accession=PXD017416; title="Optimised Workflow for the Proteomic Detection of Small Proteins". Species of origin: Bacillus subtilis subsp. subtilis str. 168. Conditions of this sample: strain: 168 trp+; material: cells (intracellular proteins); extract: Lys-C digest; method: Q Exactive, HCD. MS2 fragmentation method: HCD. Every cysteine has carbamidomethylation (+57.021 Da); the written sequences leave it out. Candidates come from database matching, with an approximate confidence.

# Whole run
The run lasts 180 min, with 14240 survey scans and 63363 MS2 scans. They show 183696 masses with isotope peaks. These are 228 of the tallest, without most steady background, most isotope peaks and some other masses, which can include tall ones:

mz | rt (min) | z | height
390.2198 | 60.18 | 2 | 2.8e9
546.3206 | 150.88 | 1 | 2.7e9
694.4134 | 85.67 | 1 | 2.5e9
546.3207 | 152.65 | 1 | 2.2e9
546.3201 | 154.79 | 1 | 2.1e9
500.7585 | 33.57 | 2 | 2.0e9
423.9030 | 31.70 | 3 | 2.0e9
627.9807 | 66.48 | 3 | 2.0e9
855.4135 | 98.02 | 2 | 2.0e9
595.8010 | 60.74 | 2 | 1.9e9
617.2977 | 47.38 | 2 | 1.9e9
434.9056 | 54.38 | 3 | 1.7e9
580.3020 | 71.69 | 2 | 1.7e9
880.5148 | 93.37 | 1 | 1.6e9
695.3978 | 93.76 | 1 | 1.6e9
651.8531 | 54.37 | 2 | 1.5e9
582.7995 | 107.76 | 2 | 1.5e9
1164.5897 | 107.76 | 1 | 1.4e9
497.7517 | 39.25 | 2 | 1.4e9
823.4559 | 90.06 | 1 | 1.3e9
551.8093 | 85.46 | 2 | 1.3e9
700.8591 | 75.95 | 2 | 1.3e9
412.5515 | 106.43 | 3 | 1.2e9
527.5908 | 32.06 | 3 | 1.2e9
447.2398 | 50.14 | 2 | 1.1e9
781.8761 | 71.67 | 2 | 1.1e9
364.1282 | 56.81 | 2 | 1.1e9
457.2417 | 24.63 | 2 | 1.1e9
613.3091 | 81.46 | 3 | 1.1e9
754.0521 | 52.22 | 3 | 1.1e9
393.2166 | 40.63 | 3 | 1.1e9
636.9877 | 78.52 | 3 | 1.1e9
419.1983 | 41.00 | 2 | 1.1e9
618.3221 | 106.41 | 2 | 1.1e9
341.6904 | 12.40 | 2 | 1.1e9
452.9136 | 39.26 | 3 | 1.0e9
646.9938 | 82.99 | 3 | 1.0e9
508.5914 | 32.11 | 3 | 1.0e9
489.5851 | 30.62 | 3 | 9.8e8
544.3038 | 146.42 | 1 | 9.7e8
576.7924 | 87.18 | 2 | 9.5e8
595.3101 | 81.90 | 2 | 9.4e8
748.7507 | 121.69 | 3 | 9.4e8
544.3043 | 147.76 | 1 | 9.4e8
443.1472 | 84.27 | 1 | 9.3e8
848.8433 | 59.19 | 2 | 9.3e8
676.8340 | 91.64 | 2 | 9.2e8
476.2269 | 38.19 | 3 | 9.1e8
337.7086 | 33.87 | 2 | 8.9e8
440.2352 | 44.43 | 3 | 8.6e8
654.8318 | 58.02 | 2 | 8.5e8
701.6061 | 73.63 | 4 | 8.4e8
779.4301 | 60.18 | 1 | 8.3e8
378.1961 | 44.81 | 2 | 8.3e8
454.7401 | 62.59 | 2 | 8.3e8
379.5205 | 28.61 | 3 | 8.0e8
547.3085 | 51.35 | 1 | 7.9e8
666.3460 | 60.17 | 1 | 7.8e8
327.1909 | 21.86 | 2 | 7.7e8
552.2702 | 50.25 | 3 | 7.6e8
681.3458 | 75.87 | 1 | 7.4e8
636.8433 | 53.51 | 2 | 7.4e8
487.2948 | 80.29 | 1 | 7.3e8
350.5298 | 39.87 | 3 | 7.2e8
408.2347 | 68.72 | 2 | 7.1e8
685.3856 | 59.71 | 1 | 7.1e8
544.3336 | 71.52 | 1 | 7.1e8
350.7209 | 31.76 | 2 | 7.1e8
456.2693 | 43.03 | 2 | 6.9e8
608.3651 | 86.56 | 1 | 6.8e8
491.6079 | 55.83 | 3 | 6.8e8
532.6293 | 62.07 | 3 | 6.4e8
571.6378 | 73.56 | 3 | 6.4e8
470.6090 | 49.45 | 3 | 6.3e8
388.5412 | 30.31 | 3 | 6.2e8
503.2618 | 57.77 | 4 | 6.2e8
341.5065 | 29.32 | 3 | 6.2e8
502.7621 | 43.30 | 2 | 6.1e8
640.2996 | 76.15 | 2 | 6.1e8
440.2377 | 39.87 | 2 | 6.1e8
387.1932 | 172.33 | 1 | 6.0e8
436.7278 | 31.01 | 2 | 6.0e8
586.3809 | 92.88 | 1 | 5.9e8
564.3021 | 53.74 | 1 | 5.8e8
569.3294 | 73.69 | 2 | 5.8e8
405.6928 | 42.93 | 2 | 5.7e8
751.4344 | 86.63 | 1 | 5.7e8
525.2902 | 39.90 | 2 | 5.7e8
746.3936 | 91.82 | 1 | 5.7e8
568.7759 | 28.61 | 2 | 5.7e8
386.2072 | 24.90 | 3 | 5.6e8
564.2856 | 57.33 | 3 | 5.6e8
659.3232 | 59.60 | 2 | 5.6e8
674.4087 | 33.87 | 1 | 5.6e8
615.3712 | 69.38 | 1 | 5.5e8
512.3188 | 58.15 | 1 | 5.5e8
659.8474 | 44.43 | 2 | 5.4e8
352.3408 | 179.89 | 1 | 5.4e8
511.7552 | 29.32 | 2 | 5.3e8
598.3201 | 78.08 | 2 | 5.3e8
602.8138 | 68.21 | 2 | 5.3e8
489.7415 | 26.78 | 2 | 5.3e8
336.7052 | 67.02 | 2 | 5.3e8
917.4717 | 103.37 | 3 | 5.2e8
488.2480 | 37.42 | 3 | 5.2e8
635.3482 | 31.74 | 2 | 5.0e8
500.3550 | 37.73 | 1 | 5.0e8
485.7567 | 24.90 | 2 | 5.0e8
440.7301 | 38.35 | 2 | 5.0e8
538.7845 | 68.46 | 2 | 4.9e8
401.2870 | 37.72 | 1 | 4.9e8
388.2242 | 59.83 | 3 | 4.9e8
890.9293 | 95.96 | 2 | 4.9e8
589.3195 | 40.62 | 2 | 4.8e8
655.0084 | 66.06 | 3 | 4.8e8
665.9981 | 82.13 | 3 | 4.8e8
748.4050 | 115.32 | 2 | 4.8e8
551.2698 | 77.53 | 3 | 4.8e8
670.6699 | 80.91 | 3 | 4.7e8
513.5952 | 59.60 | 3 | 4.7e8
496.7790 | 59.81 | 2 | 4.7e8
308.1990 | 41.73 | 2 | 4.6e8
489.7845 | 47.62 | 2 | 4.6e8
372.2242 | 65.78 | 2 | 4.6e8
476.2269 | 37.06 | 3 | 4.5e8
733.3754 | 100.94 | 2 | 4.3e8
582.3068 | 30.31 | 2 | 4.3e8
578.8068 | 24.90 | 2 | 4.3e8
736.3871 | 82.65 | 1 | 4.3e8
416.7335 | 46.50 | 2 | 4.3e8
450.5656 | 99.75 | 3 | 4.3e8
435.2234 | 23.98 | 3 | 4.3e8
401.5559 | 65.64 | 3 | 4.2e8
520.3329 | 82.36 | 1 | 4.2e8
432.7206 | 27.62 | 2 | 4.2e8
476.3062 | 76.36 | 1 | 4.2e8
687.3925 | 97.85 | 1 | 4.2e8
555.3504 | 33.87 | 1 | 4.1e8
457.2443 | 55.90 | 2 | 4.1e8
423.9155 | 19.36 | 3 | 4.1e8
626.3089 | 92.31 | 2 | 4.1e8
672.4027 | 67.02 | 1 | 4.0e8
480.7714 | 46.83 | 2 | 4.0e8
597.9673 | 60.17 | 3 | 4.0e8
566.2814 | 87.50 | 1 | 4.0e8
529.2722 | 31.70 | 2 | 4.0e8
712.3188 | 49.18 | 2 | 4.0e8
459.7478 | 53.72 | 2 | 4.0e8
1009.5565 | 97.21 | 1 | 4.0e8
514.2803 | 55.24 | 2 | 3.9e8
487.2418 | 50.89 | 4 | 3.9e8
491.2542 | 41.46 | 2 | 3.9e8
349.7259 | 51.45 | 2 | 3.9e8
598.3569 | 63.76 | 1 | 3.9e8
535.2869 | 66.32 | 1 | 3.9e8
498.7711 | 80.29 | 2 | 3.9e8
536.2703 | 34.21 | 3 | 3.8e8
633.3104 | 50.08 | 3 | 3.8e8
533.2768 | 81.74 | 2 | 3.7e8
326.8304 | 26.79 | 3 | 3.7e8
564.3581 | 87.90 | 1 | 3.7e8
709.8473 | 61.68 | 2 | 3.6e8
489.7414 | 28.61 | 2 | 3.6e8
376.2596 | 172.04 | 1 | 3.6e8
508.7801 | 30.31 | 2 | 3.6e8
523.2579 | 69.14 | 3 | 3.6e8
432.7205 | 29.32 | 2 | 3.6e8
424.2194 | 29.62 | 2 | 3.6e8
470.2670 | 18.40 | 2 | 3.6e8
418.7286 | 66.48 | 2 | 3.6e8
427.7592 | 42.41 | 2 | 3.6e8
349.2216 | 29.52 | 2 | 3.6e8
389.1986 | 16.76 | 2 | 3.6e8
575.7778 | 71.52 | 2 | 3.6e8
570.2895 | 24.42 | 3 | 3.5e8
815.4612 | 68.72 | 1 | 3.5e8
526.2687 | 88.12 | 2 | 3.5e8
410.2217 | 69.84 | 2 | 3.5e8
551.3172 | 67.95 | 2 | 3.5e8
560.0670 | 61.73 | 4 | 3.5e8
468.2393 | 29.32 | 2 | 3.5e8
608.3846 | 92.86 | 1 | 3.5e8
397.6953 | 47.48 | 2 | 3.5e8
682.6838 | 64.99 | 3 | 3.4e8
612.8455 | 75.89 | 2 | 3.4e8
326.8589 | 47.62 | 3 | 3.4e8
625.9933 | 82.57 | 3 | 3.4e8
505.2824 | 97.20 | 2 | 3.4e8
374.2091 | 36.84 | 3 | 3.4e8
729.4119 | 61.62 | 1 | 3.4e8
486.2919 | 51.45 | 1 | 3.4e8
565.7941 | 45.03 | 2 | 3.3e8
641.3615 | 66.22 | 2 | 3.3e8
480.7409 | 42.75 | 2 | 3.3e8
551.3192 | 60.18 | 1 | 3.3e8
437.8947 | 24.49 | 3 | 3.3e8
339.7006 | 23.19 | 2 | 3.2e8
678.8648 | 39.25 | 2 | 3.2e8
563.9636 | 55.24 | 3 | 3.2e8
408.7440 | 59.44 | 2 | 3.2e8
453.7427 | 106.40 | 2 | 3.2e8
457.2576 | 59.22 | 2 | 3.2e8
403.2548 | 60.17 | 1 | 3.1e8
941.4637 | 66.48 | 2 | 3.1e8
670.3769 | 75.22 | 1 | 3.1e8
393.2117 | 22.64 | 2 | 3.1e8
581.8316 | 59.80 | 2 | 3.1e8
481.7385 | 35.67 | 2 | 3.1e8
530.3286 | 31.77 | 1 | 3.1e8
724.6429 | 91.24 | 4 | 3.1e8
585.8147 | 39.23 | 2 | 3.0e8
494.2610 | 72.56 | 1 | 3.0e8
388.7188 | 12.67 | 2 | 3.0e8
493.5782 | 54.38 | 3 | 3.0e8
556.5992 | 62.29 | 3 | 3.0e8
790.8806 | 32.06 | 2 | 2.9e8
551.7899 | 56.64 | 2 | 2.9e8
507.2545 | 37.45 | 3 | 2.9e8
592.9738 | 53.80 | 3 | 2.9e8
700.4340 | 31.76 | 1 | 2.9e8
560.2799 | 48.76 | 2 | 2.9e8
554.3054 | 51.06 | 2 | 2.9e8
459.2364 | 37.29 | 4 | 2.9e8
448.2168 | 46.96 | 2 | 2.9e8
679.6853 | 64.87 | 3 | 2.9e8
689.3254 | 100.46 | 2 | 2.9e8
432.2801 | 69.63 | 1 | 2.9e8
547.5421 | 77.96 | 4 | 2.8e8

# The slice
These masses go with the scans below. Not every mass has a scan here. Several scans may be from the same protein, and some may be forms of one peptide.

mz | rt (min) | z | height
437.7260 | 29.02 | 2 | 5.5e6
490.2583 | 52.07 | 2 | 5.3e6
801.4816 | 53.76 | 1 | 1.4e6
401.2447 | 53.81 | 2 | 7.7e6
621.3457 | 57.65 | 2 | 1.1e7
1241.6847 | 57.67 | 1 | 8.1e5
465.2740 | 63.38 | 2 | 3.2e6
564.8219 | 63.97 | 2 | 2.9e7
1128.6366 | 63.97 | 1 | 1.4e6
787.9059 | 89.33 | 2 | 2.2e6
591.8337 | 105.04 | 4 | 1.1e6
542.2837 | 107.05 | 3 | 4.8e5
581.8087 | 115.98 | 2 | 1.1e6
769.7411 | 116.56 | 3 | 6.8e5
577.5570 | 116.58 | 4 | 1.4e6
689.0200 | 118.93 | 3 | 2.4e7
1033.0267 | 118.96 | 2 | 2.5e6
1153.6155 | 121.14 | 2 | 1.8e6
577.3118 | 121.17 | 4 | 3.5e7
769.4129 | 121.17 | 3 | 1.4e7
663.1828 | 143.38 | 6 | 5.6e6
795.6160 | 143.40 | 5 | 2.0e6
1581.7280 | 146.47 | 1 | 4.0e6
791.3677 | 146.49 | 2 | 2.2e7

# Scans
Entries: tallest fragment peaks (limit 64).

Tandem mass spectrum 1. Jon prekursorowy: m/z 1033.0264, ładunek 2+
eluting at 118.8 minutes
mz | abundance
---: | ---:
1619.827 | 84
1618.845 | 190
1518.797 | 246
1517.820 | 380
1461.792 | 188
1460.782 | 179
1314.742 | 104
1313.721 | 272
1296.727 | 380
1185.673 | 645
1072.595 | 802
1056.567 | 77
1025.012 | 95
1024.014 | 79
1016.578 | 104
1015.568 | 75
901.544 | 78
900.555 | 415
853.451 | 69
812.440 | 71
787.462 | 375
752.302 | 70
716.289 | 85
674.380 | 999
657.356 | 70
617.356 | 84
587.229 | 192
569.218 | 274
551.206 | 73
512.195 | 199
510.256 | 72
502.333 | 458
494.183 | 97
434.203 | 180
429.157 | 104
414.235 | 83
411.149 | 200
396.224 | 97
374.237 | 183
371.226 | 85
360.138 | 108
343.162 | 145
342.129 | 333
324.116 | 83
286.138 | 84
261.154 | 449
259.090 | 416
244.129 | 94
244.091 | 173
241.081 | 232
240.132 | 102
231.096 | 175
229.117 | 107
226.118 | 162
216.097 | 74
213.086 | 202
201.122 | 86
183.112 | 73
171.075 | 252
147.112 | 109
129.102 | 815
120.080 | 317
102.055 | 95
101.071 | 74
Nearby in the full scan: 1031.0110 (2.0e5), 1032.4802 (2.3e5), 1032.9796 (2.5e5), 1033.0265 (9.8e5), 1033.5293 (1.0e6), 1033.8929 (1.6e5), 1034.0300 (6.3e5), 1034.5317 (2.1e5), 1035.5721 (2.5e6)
Top hit: EETSTGFQLGDLIGDKLNK
ID confidence: 0.99
Interpreted peaks: imm Q 101.071 | a1 102.055 | imm F 120.080 | y1-H2O 129.102 | y1 147.112 | internal DL-CO 201.122 | internal DL 229.117 | a2 231.096 | b2-H2O 241.081 | y2-NH3 244.129 | b2 259.090 | y2 261.154 | internal LGD 286.138 | b3-H2O 342.129 | b3 360.138 | y3 374.237 | internal IGDK 414.235 | b4-H2O 429.157 | internal TGFQ 434.203 | y4 502.333 | b6-H2O 587.229 | y5 617.356 | y6-NH3 657.356 | y6 674.380 | b7 752.302 | y7 787.462 | y16(2+) 853.451 | y8 900.555 | y9 1015.568 | p-H2O(2+) 1024.014 | y10 1072.595 | y11 1185.673 | y12 1313.721 | y13 1460.782 | y13 isotope 1461.792 | y14 1517.820 | y15 1618.845

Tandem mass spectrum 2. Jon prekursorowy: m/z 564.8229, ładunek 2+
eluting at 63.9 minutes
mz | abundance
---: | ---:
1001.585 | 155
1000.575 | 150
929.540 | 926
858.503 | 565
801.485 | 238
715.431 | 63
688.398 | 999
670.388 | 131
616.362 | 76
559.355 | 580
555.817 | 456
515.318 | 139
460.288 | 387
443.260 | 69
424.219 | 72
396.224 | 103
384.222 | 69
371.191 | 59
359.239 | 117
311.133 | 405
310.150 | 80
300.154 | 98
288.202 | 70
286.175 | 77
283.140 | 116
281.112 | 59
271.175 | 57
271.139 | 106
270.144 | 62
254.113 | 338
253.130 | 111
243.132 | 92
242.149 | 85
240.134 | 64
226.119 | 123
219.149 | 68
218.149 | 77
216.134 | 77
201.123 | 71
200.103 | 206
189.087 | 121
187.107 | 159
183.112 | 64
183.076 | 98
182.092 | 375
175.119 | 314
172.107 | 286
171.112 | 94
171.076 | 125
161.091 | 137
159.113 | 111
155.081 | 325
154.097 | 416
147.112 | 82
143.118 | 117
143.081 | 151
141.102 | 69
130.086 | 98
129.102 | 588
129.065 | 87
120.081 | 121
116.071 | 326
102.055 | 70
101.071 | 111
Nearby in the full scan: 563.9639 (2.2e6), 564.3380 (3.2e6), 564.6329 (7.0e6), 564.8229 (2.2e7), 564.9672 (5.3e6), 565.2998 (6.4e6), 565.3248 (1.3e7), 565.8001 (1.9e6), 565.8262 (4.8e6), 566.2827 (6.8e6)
Top hit: QAAGLEVTAIR
ID confidence: 0.99
Interpreted peaks: a1 101.071 | imm E 102.055 | internal AG 129.065 | internal AA 143.081 | internal GL-CO 143.118 | internal GL 171.112 | a2 172.107 | y1 175.119 | b2-H2O 182.092 | b2-NH3 183.076 | internal VT-H2O 183.112 | b2 200.103 | internal VT 201.123 | internal AGL 242.149 | internal LE 243.132 | b3-H2O 253.130 | b3-NH3 254.113 | b3 271.139 | y2-NH3 271.175 | internal TAI 286.175 | y2 288.202 | internal GLE 300.154 | b4-H2O 310.150 | b4-NH3 311.133 | y3 359.239 | internal AGLE 371.191 | b5-NH3 424.219 | y4-NH3 443.260 | y4 460.288 | p-H2O(2+) 555.817 | y5 559.355 | y6-H2O 670.388 | y6 688.398 | y7 801.485 | y8 858.503 | y9 929.540 | y10 1000.575 | y10 isotope 1001.585

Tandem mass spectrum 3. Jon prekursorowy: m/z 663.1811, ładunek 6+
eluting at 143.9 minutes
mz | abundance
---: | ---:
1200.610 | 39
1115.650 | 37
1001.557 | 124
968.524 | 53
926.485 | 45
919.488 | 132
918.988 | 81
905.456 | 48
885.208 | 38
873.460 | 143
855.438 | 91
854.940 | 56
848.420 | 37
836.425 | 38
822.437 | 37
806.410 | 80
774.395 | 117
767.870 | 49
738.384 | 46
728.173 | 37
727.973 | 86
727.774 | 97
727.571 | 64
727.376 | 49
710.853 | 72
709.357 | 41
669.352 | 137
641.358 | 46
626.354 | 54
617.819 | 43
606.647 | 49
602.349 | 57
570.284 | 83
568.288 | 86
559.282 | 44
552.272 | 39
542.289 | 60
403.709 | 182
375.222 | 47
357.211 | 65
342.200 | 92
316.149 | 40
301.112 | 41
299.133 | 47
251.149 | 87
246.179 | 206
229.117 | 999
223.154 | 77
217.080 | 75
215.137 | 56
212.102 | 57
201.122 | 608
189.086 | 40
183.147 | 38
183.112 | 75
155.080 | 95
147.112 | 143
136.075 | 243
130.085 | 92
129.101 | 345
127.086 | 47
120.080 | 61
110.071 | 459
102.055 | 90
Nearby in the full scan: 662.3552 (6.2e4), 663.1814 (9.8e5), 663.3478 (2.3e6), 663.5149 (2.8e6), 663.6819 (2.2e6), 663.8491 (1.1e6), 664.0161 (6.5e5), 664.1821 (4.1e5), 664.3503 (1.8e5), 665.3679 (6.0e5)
Top hit: TVDADYVLITVGRRPN(deam)TDELGLEQVGIEMTDRGIVK
ID confidence: 0.40
Close rivals: TVDADYVLITVGRRPNTDELGLEQ(deam)VGIEMTDRGIVK, 0.15
Interpreted peaks (best match): imm E 102.055 | y1-H2O 129.101 | y1-NH3 130.085 | imm Y 136.075 | y1 147.112 | b2-H2O 183.112 | b2 201.122 | y2 246.179 | b3 316.149 | y8 919.488 | b22(2+) 1200.610

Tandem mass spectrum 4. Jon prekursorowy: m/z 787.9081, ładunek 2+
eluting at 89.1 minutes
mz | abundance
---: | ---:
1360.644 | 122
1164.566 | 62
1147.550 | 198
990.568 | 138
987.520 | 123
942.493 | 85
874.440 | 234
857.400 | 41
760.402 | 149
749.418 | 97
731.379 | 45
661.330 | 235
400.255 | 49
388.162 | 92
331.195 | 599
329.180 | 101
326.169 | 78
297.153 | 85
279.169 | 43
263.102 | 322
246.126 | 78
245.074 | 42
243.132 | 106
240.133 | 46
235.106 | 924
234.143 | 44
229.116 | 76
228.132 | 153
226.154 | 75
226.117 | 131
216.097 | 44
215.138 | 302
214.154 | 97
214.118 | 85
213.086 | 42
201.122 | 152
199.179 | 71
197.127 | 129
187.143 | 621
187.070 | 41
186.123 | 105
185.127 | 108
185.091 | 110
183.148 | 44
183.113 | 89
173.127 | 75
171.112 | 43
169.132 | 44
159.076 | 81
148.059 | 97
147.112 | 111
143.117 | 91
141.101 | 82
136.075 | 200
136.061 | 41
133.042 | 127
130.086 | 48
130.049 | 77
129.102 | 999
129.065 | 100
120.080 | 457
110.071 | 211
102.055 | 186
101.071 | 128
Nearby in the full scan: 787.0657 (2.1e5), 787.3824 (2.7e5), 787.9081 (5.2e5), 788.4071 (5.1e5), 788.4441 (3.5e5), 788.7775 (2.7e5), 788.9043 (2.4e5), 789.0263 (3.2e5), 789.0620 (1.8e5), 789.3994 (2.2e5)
Top hit: TLGGVCLNVGCIPSK
ID confidence: 0.99
Interpreted peaks: y1-H2O 129.102 | y1-NH3 130.086 | imm C(cam) 133.042 | y1 147.112 | a2 187.143 | b2-H2O 197.127 | internal GGV 214.118 | b2 215.138 | internal LGG 228.132 | y2 234.143 | b4 329.180 | y3 331.195 | internal CLN 388.162 | y6 661.330 | y7 760.402 | y8 874.440 | y9 987.520 | y10 1147.550

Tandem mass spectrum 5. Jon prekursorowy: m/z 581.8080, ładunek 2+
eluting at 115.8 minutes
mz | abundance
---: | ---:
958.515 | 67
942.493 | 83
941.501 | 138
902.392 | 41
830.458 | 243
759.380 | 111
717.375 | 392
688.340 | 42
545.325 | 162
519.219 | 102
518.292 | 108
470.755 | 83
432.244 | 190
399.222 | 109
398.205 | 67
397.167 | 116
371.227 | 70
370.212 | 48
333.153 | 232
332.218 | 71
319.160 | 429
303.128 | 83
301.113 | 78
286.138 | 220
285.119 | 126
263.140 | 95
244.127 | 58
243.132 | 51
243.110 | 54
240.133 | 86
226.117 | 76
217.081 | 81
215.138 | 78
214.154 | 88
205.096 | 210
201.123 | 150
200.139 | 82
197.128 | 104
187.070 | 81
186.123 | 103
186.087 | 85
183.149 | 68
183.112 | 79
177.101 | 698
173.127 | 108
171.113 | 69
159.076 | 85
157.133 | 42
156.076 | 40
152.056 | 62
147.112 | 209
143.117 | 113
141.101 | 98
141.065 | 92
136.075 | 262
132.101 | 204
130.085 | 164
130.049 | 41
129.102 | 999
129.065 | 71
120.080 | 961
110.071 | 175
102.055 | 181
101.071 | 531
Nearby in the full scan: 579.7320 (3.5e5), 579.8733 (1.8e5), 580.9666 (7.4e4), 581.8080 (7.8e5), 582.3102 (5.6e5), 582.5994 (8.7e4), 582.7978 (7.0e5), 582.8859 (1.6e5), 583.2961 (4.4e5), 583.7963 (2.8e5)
Top hit: GFQLGDLIGDK
ID confidence: 0.99
Interpreted peaks: imm Q 101.071 | imm F 120.080 | y1-H2O 129.102 | y1-NH3 130.085 | internal LG-CO 143.117 | y1 147.112 | internal LG 171.113 | a2 177.101 | b2 205.096 | y2-H2O 244.127 | internal LGD 286.138 | y3 319.160 | b3 333.153 | internal LGDL 399.222 | y4 432.244 | y9-H2O(2+) 470.755 | y5 545.325 | y7 717.375 | y8 830.458 | y9 958.515

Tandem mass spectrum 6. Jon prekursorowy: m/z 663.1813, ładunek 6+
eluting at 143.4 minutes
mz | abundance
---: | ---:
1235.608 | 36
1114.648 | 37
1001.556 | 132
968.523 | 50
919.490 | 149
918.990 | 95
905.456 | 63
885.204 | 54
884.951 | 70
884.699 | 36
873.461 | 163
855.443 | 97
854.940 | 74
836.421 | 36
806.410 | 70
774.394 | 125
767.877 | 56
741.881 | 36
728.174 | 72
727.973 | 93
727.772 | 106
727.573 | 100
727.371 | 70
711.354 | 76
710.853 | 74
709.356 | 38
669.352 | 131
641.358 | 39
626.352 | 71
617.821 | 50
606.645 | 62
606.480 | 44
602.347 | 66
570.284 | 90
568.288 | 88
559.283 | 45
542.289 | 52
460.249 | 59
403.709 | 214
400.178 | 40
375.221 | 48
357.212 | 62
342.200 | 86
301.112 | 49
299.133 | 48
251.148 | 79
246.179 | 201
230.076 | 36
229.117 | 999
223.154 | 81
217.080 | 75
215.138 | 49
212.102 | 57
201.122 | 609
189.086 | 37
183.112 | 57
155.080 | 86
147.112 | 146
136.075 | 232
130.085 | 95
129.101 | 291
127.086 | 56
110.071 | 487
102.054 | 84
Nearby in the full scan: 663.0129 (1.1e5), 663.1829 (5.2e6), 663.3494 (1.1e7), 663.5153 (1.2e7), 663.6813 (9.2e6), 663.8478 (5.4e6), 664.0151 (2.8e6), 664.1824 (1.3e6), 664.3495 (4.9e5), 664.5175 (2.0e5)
Top hit: TVDADYVLITVGRRPNTDELGLEQ(deam)VGIEMTDRGIVK
ID confidence: 0.35
Close rivals: TVDADYVLITVGRRPN(deam)TDELGLEQVGIEMTDRGIVK, 0.25
Interpreted peaks (best match): imm E 102.054 | y1-H2O 129.101 | y1-NH3 130.085 | imm Y 136.075 | y1 147.112 | b2-H2O 183.112 | b2 201.122 | y2 246.179 | y8(2+) 460.249 | y15-NH3(2+) 836.421 | y16(2+) 873.461 | y8 919.490

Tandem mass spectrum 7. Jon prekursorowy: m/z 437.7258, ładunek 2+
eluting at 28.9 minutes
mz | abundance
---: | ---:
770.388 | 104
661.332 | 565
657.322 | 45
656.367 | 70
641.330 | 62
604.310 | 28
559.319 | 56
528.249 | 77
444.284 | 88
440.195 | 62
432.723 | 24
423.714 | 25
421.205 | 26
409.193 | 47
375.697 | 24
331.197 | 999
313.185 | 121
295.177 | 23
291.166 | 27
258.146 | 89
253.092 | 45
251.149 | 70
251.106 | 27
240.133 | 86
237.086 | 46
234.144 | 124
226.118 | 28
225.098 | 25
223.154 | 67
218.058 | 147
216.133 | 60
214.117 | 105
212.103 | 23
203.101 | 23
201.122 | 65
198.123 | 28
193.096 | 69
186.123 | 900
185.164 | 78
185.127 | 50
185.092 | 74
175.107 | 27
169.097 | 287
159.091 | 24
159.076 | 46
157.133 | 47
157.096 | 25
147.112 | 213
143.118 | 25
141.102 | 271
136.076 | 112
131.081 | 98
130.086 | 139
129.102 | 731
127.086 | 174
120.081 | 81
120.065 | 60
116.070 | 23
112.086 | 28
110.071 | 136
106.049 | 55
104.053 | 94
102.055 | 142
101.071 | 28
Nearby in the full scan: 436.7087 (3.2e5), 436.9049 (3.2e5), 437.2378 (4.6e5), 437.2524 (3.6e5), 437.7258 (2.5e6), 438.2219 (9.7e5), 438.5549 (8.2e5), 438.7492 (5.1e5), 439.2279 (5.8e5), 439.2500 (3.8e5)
Compared with scan 4, this peptide measures about 700.36 Da lighter. Recurring here: that scan's y1, y2, y3 and y6.
Top hit: NVGCIPSK
ID confidence: 0.99
Interpreted peaks: y1-H2O 129.102 | y1-NH3 130.086 | y1 147.112 | internal VG 157.096 | internal PS 185.092 | a2 186.123 | b2 214.117 | y2-H2O 216.133 | internal GC 218.058 | y2 234.144 | y3-H2O 313.185 | y3 331.197 | y4 444.284 | y5 604.310 | y6 661.332

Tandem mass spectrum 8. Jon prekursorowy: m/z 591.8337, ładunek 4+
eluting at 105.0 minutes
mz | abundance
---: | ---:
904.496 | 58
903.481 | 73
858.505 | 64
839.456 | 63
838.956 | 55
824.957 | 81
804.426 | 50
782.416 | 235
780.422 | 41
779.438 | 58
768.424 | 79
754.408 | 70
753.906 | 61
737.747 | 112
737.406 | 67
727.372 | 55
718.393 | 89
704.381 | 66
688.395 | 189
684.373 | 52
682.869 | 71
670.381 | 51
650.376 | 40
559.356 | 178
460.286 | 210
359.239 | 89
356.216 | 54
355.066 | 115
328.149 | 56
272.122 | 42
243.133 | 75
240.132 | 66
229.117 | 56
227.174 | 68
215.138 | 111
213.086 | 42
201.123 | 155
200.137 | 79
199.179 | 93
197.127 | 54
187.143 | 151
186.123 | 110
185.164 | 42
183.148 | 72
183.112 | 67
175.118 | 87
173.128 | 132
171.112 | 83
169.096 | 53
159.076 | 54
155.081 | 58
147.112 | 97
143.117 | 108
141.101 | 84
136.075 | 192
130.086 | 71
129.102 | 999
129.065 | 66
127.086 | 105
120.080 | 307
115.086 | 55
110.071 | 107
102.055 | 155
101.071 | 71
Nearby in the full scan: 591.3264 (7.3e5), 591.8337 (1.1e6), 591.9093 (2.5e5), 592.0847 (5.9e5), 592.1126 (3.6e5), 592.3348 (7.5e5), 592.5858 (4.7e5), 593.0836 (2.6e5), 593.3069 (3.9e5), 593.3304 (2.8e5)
Against scan 2, this peptide measures about 1235.67 Da heavier. Shared peaks include scan 2's y1, y3, y4, y5, y6 and y8.
Top hit: GPGSGREAAIRALQAAGLEVTAIR
ID confidence: 0.90
Interpreted peaks: imm Q 101.071 | imm E 102.055 | a2 127.086 | b2 155.081 | y1 175.118 | internal EAA 272.122 | y3 359.239 | y4 460.286 | y5 559.356 | y19(3+) 670.381 | b14(2+) 682.869 | y6 688.395 | b15(2+) 718.393 | y22(3+) 737.406 | y22(3+) isotope 737.747 | b16(2+) 753.906 | b16(2+) isotope 754.408 | b17(2+) 782.416 | b18(2+) 838.956 | b18(2+) isotope 839.456 | y8 858.505 | b19(2+) 903.481

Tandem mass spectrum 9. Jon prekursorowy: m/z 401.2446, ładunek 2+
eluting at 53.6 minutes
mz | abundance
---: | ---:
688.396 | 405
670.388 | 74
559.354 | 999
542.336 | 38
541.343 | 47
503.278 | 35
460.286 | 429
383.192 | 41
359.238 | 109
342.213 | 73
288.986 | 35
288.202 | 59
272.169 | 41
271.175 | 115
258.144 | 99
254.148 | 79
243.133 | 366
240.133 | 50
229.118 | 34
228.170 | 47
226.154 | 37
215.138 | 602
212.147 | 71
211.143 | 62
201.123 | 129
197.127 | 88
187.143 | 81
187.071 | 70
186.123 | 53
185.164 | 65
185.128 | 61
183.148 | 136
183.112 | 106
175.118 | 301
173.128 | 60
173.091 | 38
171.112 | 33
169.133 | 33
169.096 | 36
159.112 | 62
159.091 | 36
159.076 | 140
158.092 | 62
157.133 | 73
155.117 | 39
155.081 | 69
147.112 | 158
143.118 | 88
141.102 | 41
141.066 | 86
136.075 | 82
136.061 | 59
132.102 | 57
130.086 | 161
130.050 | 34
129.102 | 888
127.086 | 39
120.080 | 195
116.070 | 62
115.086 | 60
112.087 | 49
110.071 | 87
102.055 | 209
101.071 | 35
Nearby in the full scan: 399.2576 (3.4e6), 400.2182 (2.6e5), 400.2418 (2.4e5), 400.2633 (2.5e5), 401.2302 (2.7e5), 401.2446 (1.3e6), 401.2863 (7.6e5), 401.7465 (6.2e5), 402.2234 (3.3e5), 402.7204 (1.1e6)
Compared with scan 2, the neutral mass is about 327.16 Da lighter. The peaks in common include scan 2's y1, y2, y3, y4, y5 and y6.
Top hit: LEVTAIR
ID confidence: 0.99
Interpreted peaks: imm E 102.055 | imm R-NH3 112.087 | internal TA-H2O 155.081 | internal AI-CO 157.133 | y1-NH3 158.092 | internal TA 173.091 | internal VT-CO 173.128 | y1 175.118 | internal VT-H2O 183.112 | internal AI 185.128 | internal VT 201.123 | a2 215.138 | internal EV 229.118 | b2 243.133 | y2-NH3 271.175 | y2 288.202 | y3-NH3 342.213 | y3 359.238 | y4 460.286 | y5-H2O 541.343 | y5 559.354 | y6-H2O 670.388 | y6 688.396

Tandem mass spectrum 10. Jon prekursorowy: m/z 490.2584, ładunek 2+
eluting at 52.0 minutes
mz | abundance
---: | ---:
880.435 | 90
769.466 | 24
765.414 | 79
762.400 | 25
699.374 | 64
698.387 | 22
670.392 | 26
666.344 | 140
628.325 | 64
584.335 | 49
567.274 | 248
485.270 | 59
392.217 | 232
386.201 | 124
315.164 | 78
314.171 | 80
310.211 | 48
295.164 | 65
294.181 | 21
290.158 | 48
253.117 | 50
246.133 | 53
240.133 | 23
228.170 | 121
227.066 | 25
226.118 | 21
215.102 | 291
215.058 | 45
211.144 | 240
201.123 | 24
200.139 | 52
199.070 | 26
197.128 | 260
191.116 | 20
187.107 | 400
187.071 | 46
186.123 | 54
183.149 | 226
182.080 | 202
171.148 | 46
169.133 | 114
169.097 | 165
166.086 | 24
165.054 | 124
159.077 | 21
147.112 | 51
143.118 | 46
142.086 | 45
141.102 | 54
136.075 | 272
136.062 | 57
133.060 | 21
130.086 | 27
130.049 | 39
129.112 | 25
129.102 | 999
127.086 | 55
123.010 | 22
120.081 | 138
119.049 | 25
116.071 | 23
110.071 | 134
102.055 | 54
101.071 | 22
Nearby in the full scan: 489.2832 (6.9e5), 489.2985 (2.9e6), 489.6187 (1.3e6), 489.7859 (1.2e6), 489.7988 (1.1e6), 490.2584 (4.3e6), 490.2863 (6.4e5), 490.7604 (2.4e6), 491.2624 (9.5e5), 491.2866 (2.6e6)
Top hit: VDVVKGEAY
ID confidence: 0.99
Interpreted peaks: imm E 102.055 | imm Y 136.075 | y1 182.080 | a2 187.107 | b2 215.102 | y2 253.117 | b3 314.171 | internal KGE 315.164 | internal KGEA 386.201 | y5 567.274 | y6 666.344 | y7 765.414 | y8 880.435

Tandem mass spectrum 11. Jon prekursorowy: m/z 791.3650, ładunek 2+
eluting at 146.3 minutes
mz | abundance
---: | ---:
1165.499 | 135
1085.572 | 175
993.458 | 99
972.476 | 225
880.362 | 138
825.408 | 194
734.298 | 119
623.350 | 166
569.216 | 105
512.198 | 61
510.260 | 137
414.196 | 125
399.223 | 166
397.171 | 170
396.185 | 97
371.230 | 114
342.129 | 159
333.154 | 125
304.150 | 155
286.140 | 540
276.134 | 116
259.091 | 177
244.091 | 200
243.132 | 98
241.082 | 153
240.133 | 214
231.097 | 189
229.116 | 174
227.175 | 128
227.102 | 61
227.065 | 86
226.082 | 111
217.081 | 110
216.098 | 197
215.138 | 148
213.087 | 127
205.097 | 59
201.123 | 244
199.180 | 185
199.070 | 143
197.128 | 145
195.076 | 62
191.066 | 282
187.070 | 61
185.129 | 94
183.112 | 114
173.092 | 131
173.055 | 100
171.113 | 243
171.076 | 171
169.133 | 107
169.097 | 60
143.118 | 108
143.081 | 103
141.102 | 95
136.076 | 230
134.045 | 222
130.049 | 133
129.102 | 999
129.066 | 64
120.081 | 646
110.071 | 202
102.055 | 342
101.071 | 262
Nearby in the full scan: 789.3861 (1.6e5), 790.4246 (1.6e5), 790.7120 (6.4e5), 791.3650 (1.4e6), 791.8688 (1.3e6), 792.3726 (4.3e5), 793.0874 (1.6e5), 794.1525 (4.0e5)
Top hit: EETSTGFQLGDLIGD
ID confidence: 0.99
Interpreted peaks: imm Q 101.071 | a1 102.055 | imm F 120.081 | y1 134.045 | y2-H2O 173.055 | y2 191.066 | a2 231.097 | b2-H2O 241.082 | b2 259.091 | y3-H2O 286.140 | y3 304.150 | internal GFQ 333.154 | b3-H2O 342.129 | y4-H2O 399.223 | internal QLGD 414.196 | b7-H2O 734.298 | b8 880.362 | b9 993.458 | b11 1165.499

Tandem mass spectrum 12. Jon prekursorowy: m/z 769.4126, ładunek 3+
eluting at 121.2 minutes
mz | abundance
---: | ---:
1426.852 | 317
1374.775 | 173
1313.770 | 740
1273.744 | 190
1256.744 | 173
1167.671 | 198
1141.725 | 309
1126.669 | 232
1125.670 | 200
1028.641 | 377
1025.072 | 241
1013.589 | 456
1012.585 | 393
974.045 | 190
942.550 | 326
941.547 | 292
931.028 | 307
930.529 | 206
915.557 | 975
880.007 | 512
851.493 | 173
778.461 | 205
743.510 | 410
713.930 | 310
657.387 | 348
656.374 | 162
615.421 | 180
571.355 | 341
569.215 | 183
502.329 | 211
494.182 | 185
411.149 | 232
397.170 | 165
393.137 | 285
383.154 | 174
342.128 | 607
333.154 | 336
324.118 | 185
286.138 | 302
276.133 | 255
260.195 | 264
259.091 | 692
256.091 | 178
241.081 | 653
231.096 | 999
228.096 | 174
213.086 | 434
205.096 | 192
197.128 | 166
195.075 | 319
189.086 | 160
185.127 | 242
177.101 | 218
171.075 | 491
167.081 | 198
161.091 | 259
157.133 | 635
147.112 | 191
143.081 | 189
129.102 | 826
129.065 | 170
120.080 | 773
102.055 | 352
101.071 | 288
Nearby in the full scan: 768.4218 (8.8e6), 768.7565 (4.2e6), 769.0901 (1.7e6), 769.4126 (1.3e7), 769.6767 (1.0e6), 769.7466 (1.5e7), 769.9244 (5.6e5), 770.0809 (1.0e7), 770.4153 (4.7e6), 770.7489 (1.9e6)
Relative to scan 1, this peptide measures about 241.18 Da heavier. Recurring here: that scan's b2 and y1. Moved by the same mass: scan 1's y2 to 502.329 (y4 here), y3 to 615.421 (y5 here), y4 to 743.510 (y6 here), y6 to 915.557 (y8 here), y7 to 1028.641 (y9 here).
Top hit: EETSTGFQLGDLIGDKLNKLK
ID confidence: 0.99
Interpreted peaks: imm Q 101.071 | a1 102.055 | imm F 120.080 | y1-H2O 129.102 | y1 147.112 | internal TS-CO 161.091 | internal TS-H2O 171.075 | internal GF-CO 177.101 | internal TS 189.086 | internal GF 205.096 | a2 231.096 | b2-H2O 241.081 | b2 259.091 | y2 260.195 | internal FQ 276.133 | internal LGD 286.138 | internal GFQ 333.154 | b3-H2O 342.128 | y4 502.329 | y5 615.421 | y12(2+) 657.387 | y13(2+) 713.930 | y6 743.510 | y15(2+) 851.493 | y16(2+) 880.007 | y8 915.557 | y17(2+) 930.529 | y17(2+) isotope 931.028 | y18(2+) 974.045 | y9 1028.641 | y10 1141.725 | y11 1256.744 | y12 1313.770 | y13 1426.852

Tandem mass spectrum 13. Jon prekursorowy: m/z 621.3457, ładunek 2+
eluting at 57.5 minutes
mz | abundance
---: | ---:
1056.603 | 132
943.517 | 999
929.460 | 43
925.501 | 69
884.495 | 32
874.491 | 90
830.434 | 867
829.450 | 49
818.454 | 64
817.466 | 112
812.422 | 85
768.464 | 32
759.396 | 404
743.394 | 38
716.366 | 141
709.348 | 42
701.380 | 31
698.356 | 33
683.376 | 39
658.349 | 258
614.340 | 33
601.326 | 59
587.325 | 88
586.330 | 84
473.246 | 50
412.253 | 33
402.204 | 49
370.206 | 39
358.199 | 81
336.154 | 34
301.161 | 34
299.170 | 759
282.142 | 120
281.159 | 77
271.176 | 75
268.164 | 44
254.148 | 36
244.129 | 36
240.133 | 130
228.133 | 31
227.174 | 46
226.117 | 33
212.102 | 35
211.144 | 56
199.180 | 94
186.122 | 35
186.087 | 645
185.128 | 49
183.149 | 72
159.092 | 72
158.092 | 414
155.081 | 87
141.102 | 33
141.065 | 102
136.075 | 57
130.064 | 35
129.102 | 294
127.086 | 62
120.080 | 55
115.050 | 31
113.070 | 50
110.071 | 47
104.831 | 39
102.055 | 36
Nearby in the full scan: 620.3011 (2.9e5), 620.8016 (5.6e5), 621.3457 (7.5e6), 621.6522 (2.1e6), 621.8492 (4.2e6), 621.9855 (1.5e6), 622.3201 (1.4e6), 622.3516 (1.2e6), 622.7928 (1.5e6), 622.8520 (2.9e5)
Top hit: NAIIATGSRPIE
ID confidence: 0.99
Interpreted peaks: imm E 102.055 | a2 158.092 | internal PI-CO 183.149 | internal AI 185.128 | b2 186.087 | internal II-CO 199.180 | internal PI 211.144 | internal II 227.174 | a3 271.176 | b3-H2O 281.159 | b3-NH3 282.142 | b3 299.170 | internal GSR 301.161 | y3 358.199 | b4 412.253 | y5 601.326 | y6 658.349 | y7 759.396 | y8-H2O 812.422 | y8 830.434 | b9 884.495 | y9-H2O 925.501 | y9 943.517 | y10 1056.603

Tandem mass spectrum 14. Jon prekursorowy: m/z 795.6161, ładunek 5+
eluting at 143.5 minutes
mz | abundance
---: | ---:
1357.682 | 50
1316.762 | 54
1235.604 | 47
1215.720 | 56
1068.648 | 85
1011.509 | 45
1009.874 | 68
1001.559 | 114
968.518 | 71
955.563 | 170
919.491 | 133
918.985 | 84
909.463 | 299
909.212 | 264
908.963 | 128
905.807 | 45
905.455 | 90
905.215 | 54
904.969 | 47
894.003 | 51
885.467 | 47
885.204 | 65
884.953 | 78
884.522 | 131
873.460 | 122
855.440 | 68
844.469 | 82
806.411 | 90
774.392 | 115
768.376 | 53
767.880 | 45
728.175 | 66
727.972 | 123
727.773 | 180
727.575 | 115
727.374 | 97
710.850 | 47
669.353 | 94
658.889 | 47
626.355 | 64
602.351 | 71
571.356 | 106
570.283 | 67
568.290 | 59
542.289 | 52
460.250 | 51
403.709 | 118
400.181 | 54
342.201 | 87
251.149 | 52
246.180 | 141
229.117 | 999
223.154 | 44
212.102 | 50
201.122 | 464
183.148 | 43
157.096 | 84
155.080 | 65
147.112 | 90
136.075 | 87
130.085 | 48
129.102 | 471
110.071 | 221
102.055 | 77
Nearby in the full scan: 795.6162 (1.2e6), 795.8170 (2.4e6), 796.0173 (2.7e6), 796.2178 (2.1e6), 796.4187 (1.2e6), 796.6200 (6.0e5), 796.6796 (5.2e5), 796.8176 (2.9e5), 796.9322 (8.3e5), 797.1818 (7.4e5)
Top hit: TVDADYVLITVGRRPNTDELGLEQ(deam)VGIEMTDRGIVK
ID confidence: 0.40
Close rivals: TVDADYVLITVGRRPN(deam)TDELGLEQVGIEMTDRGIVK, 0.20
Interpreted peaks (best match): imm E 102.055 | y1-H2O 129.102 | y1-NH3 130.085 | imm Y 136.075 | y1 147.112 | b2 201.122 | y2 246.180 | y8(2+) 460.250 | y16(2+) 873.460 | y8 919.491

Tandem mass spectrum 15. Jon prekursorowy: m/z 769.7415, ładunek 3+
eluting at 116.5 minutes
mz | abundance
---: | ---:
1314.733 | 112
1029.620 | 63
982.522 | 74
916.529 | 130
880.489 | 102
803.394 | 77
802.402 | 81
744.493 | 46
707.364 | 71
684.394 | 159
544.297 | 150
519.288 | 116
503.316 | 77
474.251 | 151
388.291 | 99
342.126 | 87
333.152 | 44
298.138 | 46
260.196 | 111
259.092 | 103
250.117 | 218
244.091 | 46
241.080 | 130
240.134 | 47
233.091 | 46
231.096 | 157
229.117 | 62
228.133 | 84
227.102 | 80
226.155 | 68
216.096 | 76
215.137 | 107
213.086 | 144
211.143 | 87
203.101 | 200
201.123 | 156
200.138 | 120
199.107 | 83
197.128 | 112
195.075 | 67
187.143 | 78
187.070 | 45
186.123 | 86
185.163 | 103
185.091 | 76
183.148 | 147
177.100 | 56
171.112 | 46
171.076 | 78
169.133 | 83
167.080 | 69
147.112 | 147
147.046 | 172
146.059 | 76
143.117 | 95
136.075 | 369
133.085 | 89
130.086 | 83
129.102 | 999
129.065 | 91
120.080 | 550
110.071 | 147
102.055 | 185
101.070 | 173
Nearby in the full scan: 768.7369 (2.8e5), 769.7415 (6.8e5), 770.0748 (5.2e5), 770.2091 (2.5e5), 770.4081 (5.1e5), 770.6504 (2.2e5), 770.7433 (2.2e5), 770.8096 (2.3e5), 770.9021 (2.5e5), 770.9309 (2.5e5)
Against scan 12, this peptide measures about 0.99 Da heavier. The peaks in common include that scan's b2, y1 and y2. Shifted by that mass: that scan's y4 to 503.316, y6 to 744.493, y8 to 916.529, y9 to 1029.620, y12 to 1314.733.
Top hit: EETSTGFQLGDLIGDKLN(deam)KLK
ID confidence: 0.90
Interpreted peaks: imm Q 101.070 | a1 102.055 | imm F 120.080 | y1-H2O 129.102 | y1-NH3 130.086 | y1 147.112 | a2 231.096 | b2-H2O 241.080 | b2 259.092 | y2 260.196 | internal GFQ 333.152 | b3-H2O 342.126 | y3 388.291 | y4 503.316 | y6 744.493 | y16(2+) 880.489 | y8 916.529 | y9 1029.620 | y12 1314.733

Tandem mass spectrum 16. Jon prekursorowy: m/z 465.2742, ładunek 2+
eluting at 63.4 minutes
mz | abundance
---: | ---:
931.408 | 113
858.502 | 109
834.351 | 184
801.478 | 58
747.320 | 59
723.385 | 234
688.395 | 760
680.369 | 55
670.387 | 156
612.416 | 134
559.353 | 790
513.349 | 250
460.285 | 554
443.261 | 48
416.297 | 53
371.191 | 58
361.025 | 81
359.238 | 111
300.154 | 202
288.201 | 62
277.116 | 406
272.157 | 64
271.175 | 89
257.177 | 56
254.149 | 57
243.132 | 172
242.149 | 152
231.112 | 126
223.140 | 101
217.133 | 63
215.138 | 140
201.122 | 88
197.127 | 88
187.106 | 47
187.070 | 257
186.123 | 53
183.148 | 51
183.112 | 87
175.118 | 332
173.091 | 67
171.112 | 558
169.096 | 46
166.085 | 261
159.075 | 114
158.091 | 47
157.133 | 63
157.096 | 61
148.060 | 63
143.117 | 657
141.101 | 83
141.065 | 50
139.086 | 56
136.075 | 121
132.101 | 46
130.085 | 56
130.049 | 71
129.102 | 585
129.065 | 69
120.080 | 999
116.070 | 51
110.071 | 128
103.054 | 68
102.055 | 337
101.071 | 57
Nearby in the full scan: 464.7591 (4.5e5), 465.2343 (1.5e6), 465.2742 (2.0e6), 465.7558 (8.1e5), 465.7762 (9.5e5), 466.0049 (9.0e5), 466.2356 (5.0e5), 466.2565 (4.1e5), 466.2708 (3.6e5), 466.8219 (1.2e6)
Against scan 9, this peptide measures about 128.06 Da heavier. Recurring here: scan 9's y1, y2, y3, y4, y5 and y6. Moved by the same mass: that scan's b2 to 371.191 (b4 here).
Top hit: AGLEVTAIR
ID confidence: 0.99
Interpreted peaks: a2 101.071 | imm E 102.055 | b2 129.065 | y1-NH3 158.091 | y1 175.118 | b3 242.149 | internal VTA-H2O 254.149 | y2-NH3 271.175 | internal VTA 272.157 | y2 288.201 | internal GLE 300.154 | y3 359.238 | b4 371.191 | y4-NH3 443.261 | y4 460.285 | y5 559.353 | y6-H2O 670.387 | y6 688.395 | y7 801.478 | y8 858.502

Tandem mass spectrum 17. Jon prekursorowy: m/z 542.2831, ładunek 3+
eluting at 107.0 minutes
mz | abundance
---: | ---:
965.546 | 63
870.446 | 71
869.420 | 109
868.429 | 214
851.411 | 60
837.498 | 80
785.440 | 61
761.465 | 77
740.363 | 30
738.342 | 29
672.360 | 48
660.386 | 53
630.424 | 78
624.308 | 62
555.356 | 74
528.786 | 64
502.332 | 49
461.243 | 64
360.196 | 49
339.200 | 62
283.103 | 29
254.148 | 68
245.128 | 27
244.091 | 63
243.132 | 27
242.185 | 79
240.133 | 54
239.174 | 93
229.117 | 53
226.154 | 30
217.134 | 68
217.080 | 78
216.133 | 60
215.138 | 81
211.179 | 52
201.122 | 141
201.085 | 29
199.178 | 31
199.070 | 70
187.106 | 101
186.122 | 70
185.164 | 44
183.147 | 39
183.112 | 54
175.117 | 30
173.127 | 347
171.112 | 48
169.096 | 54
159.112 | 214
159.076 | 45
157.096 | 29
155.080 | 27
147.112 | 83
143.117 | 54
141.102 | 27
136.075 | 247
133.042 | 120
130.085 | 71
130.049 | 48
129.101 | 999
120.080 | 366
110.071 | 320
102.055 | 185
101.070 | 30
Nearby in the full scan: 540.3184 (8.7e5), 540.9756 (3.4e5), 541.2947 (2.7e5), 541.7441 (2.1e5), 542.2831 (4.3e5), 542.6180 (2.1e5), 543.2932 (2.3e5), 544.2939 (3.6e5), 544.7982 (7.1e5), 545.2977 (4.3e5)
Top hit: SLNETDGFMKLITR
ID confidence: 0.85
Interpreted peaks: imm E 102.055 | imm F 120.080 | a2 173.127 | y1 175.117 | b2-H2O 183.112 | y3-H2O(2+) 186.122 | b2 201.122 | y4 502.332 | y5 630.424 | y6 761.465 | y8 965.546

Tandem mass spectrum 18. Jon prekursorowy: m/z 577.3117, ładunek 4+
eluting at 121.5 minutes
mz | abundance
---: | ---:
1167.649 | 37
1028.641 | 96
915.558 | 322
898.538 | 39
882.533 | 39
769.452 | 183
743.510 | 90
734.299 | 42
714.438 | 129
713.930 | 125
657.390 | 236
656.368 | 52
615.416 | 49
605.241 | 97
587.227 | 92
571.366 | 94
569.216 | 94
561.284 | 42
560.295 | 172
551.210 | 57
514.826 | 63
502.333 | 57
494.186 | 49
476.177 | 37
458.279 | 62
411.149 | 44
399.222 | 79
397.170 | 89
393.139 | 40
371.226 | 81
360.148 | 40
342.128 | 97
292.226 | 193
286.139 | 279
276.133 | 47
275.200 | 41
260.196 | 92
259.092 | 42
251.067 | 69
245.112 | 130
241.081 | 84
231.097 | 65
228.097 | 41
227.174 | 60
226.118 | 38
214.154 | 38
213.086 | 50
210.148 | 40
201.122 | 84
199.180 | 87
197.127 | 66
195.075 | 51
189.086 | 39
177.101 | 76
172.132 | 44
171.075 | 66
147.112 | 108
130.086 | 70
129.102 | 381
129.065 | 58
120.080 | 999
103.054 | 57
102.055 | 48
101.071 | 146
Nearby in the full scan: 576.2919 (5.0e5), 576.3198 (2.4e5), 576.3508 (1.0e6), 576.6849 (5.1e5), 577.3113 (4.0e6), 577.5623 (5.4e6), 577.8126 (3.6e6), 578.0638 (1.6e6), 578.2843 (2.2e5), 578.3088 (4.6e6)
The same neutral mass as scan 12, in a different charge state and at about the same time. Shared peaks include scan 12's y2, y4, y5, y6, y8, y9, y12(2+) and y13(2+).
Top hit: EETSTGFQLGDLIGDKLNKLK
ID confidence: 0.99
Interpreted peaks: imm Q 101.071 | a1 102.055 | imm F 120.080 | y1-H2O 129.102 | y1-NH3 130.086 | y1 147.112 | internal TS-H2O 171.075 | internal TS 189.086 | internal LI-CO 199.180 | internal LI 227.174 | a2 231.097 | b2-H2O 241.081 | b2 259.092 | y2 260.196 | internal FQ 276.133 | internal LGD 286.139 | b3-H2O 342.128 | internal LGDL 399.222 | y8(2+) 458.279 | y4 502.333 | y9(2+) 514.826 | y10(2+) 571.366 | b6-H2O 587.227 | b6 605.241 | y5 615.416 | y12(2+) 657.390 | y13(2+) 713.930 | y13(2+) isotope 714.438 | b7-H2O 734.299 | y6 743.510 | y14-NH3(2+) 769.452 | y8-NH3 898.538 | y8 915.558 | y9 1028.641

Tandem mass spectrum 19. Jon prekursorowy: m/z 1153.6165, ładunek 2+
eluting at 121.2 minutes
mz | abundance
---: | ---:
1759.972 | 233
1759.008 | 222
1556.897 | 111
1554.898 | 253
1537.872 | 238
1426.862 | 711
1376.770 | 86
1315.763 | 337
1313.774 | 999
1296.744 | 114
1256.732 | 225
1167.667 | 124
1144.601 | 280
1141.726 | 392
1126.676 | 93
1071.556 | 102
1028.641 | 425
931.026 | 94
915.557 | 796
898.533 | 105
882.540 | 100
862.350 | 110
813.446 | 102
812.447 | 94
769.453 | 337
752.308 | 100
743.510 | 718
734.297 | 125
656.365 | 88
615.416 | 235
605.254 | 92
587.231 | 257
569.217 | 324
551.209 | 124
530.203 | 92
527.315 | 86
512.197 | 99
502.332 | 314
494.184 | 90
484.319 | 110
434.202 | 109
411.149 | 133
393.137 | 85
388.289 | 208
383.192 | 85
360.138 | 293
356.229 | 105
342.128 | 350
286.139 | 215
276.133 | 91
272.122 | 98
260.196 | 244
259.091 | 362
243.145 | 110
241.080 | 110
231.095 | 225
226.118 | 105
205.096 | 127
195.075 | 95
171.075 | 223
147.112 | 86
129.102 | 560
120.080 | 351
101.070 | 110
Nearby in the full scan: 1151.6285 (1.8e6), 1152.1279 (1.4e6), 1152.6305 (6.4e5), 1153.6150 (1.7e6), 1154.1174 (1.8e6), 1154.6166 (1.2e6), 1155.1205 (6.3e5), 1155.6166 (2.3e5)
The same neutral mass as scan 18, at another charge and at about the same time. Shared peaks include that scan's b2, y1, y2, y4, y5, y6, y8 and y9.
Top hit: EETSTGFQLGDLIGDKLNKLK
ID confidence: 0.99
Interpreted peaks: imm Q 101.070 | imm F 120.080 | y1-H2O 129.102 | y1 147.112 | internal GF 205.096 | a2 231.095 | b2-H2O 241.080 | internal NK 243.145 | b2 259.091 | y2 260.196 | internal FQ 276.133 | internal LGD 286.139 | b3-H2O 342.128 | internal KLN 356.229 | b3 360.138 | y3 388.289 | internal TGFQ 434.202 | y4-H2O 484.319 | y4 502.332 | b5-H2O 530.203 | b6-H2O 587.231 | y5 615.416 | b7-H2O 734.297 | y6 743.510 | b7 752.308 | y14-NH3(2+) 769.453 | b8-H2O 862.350 | y8-NH3 898.533 | y8 915.557 | y9 1028.641 | b20-H2O(2+) 1071.556 | y10 1141.726 | p-H2O(2+) 1144.601 | y12-NH3 1296.744 | y12 1313.774 | y13 1426.862 | y16 1759.008

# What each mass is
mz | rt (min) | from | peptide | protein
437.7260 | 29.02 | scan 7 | NVGCIPSK | pdhD
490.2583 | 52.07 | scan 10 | VDVVKGEAY | pdhD
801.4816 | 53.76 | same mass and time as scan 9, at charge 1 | LEVTAIR | rpsK
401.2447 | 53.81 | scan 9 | LEVTAIR | rpsK
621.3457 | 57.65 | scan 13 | NAIIATGSRPIE | pdhD
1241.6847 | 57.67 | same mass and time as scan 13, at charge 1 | NAIIATGSRPIE | pdhD
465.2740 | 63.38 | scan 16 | AGLEVTAIR | rpsK
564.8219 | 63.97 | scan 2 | QAAGLEVTAIR | rpsK
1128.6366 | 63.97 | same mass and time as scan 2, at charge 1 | QAAGLEVTAIR | rpsK
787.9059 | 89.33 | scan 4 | TLGGVCLNVGCIPSK | pdhD
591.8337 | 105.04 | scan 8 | GPGSGREAAIRALQAAGLEVTAIR | rpsK
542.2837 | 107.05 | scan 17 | SLNETDGFMKLITR | pdhD
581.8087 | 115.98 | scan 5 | GFQLGDLIGDK | ypfD
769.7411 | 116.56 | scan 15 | EETSTGFQLGDLIGDKLN(deam)KLK | ypfD
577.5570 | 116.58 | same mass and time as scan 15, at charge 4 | EETSTGFQLGDLIGDKLN(deam)KLK | ypfD
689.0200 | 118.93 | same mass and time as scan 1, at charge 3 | EETSTGFQLGDLIGDKLNK | ypfD
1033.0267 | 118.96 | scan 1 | EETSTGFQLGDLIGDKLNK | ypfD
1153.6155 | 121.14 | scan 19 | EETSTGFQLGDLIGDKLNKLK | ypfD
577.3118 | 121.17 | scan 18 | EETSTGFQLGDLIGDKLNKLK | ypfD
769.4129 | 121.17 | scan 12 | EETSTGFQLGDLIGDKLNKLK | ypfD
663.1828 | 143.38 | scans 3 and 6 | TVDADYVLITVGRRPN(deam)TDELGLEQVGIEMTDRGIVK (only a guess) | pdhD, if the peptide is right
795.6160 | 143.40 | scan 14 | TVDADYVLITVGRRPNTDELGLEQ(deam)VGIEMTDRGIVK (only a guess) | pdhD, if the peptide is right
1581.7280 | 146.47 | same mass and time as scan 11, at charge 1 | EETSTGFQLGDLIGD | ypfD
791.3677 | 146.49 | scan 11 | EETSTGFQLGDLIGD | ypfD

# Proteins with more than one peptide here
- Scans 1, 5, 11, 12, 15, 18 and 19: 4 peptides of Small ribosomal subunit protein bS1 homolog (ypfD, P38494). These scans cover residues 362-382 of its 382 residues.
- Scans 2, 8, 9 and 16: 4 peptides of Small ribosomal subunit protein uS11 (rpsK, P04969). These scans cover residues 90-113 of its 131 residues.
- Scans 4, 7, 10, 13 and 17: 5 peptides of Dihydrolipoyl dehydrogenase (pdhD, P21880). These scans cover residues 42-56, 112-120, 142-153 and 391-404 of its 470 residues. Scans 3, 6 and 14 may belong here too.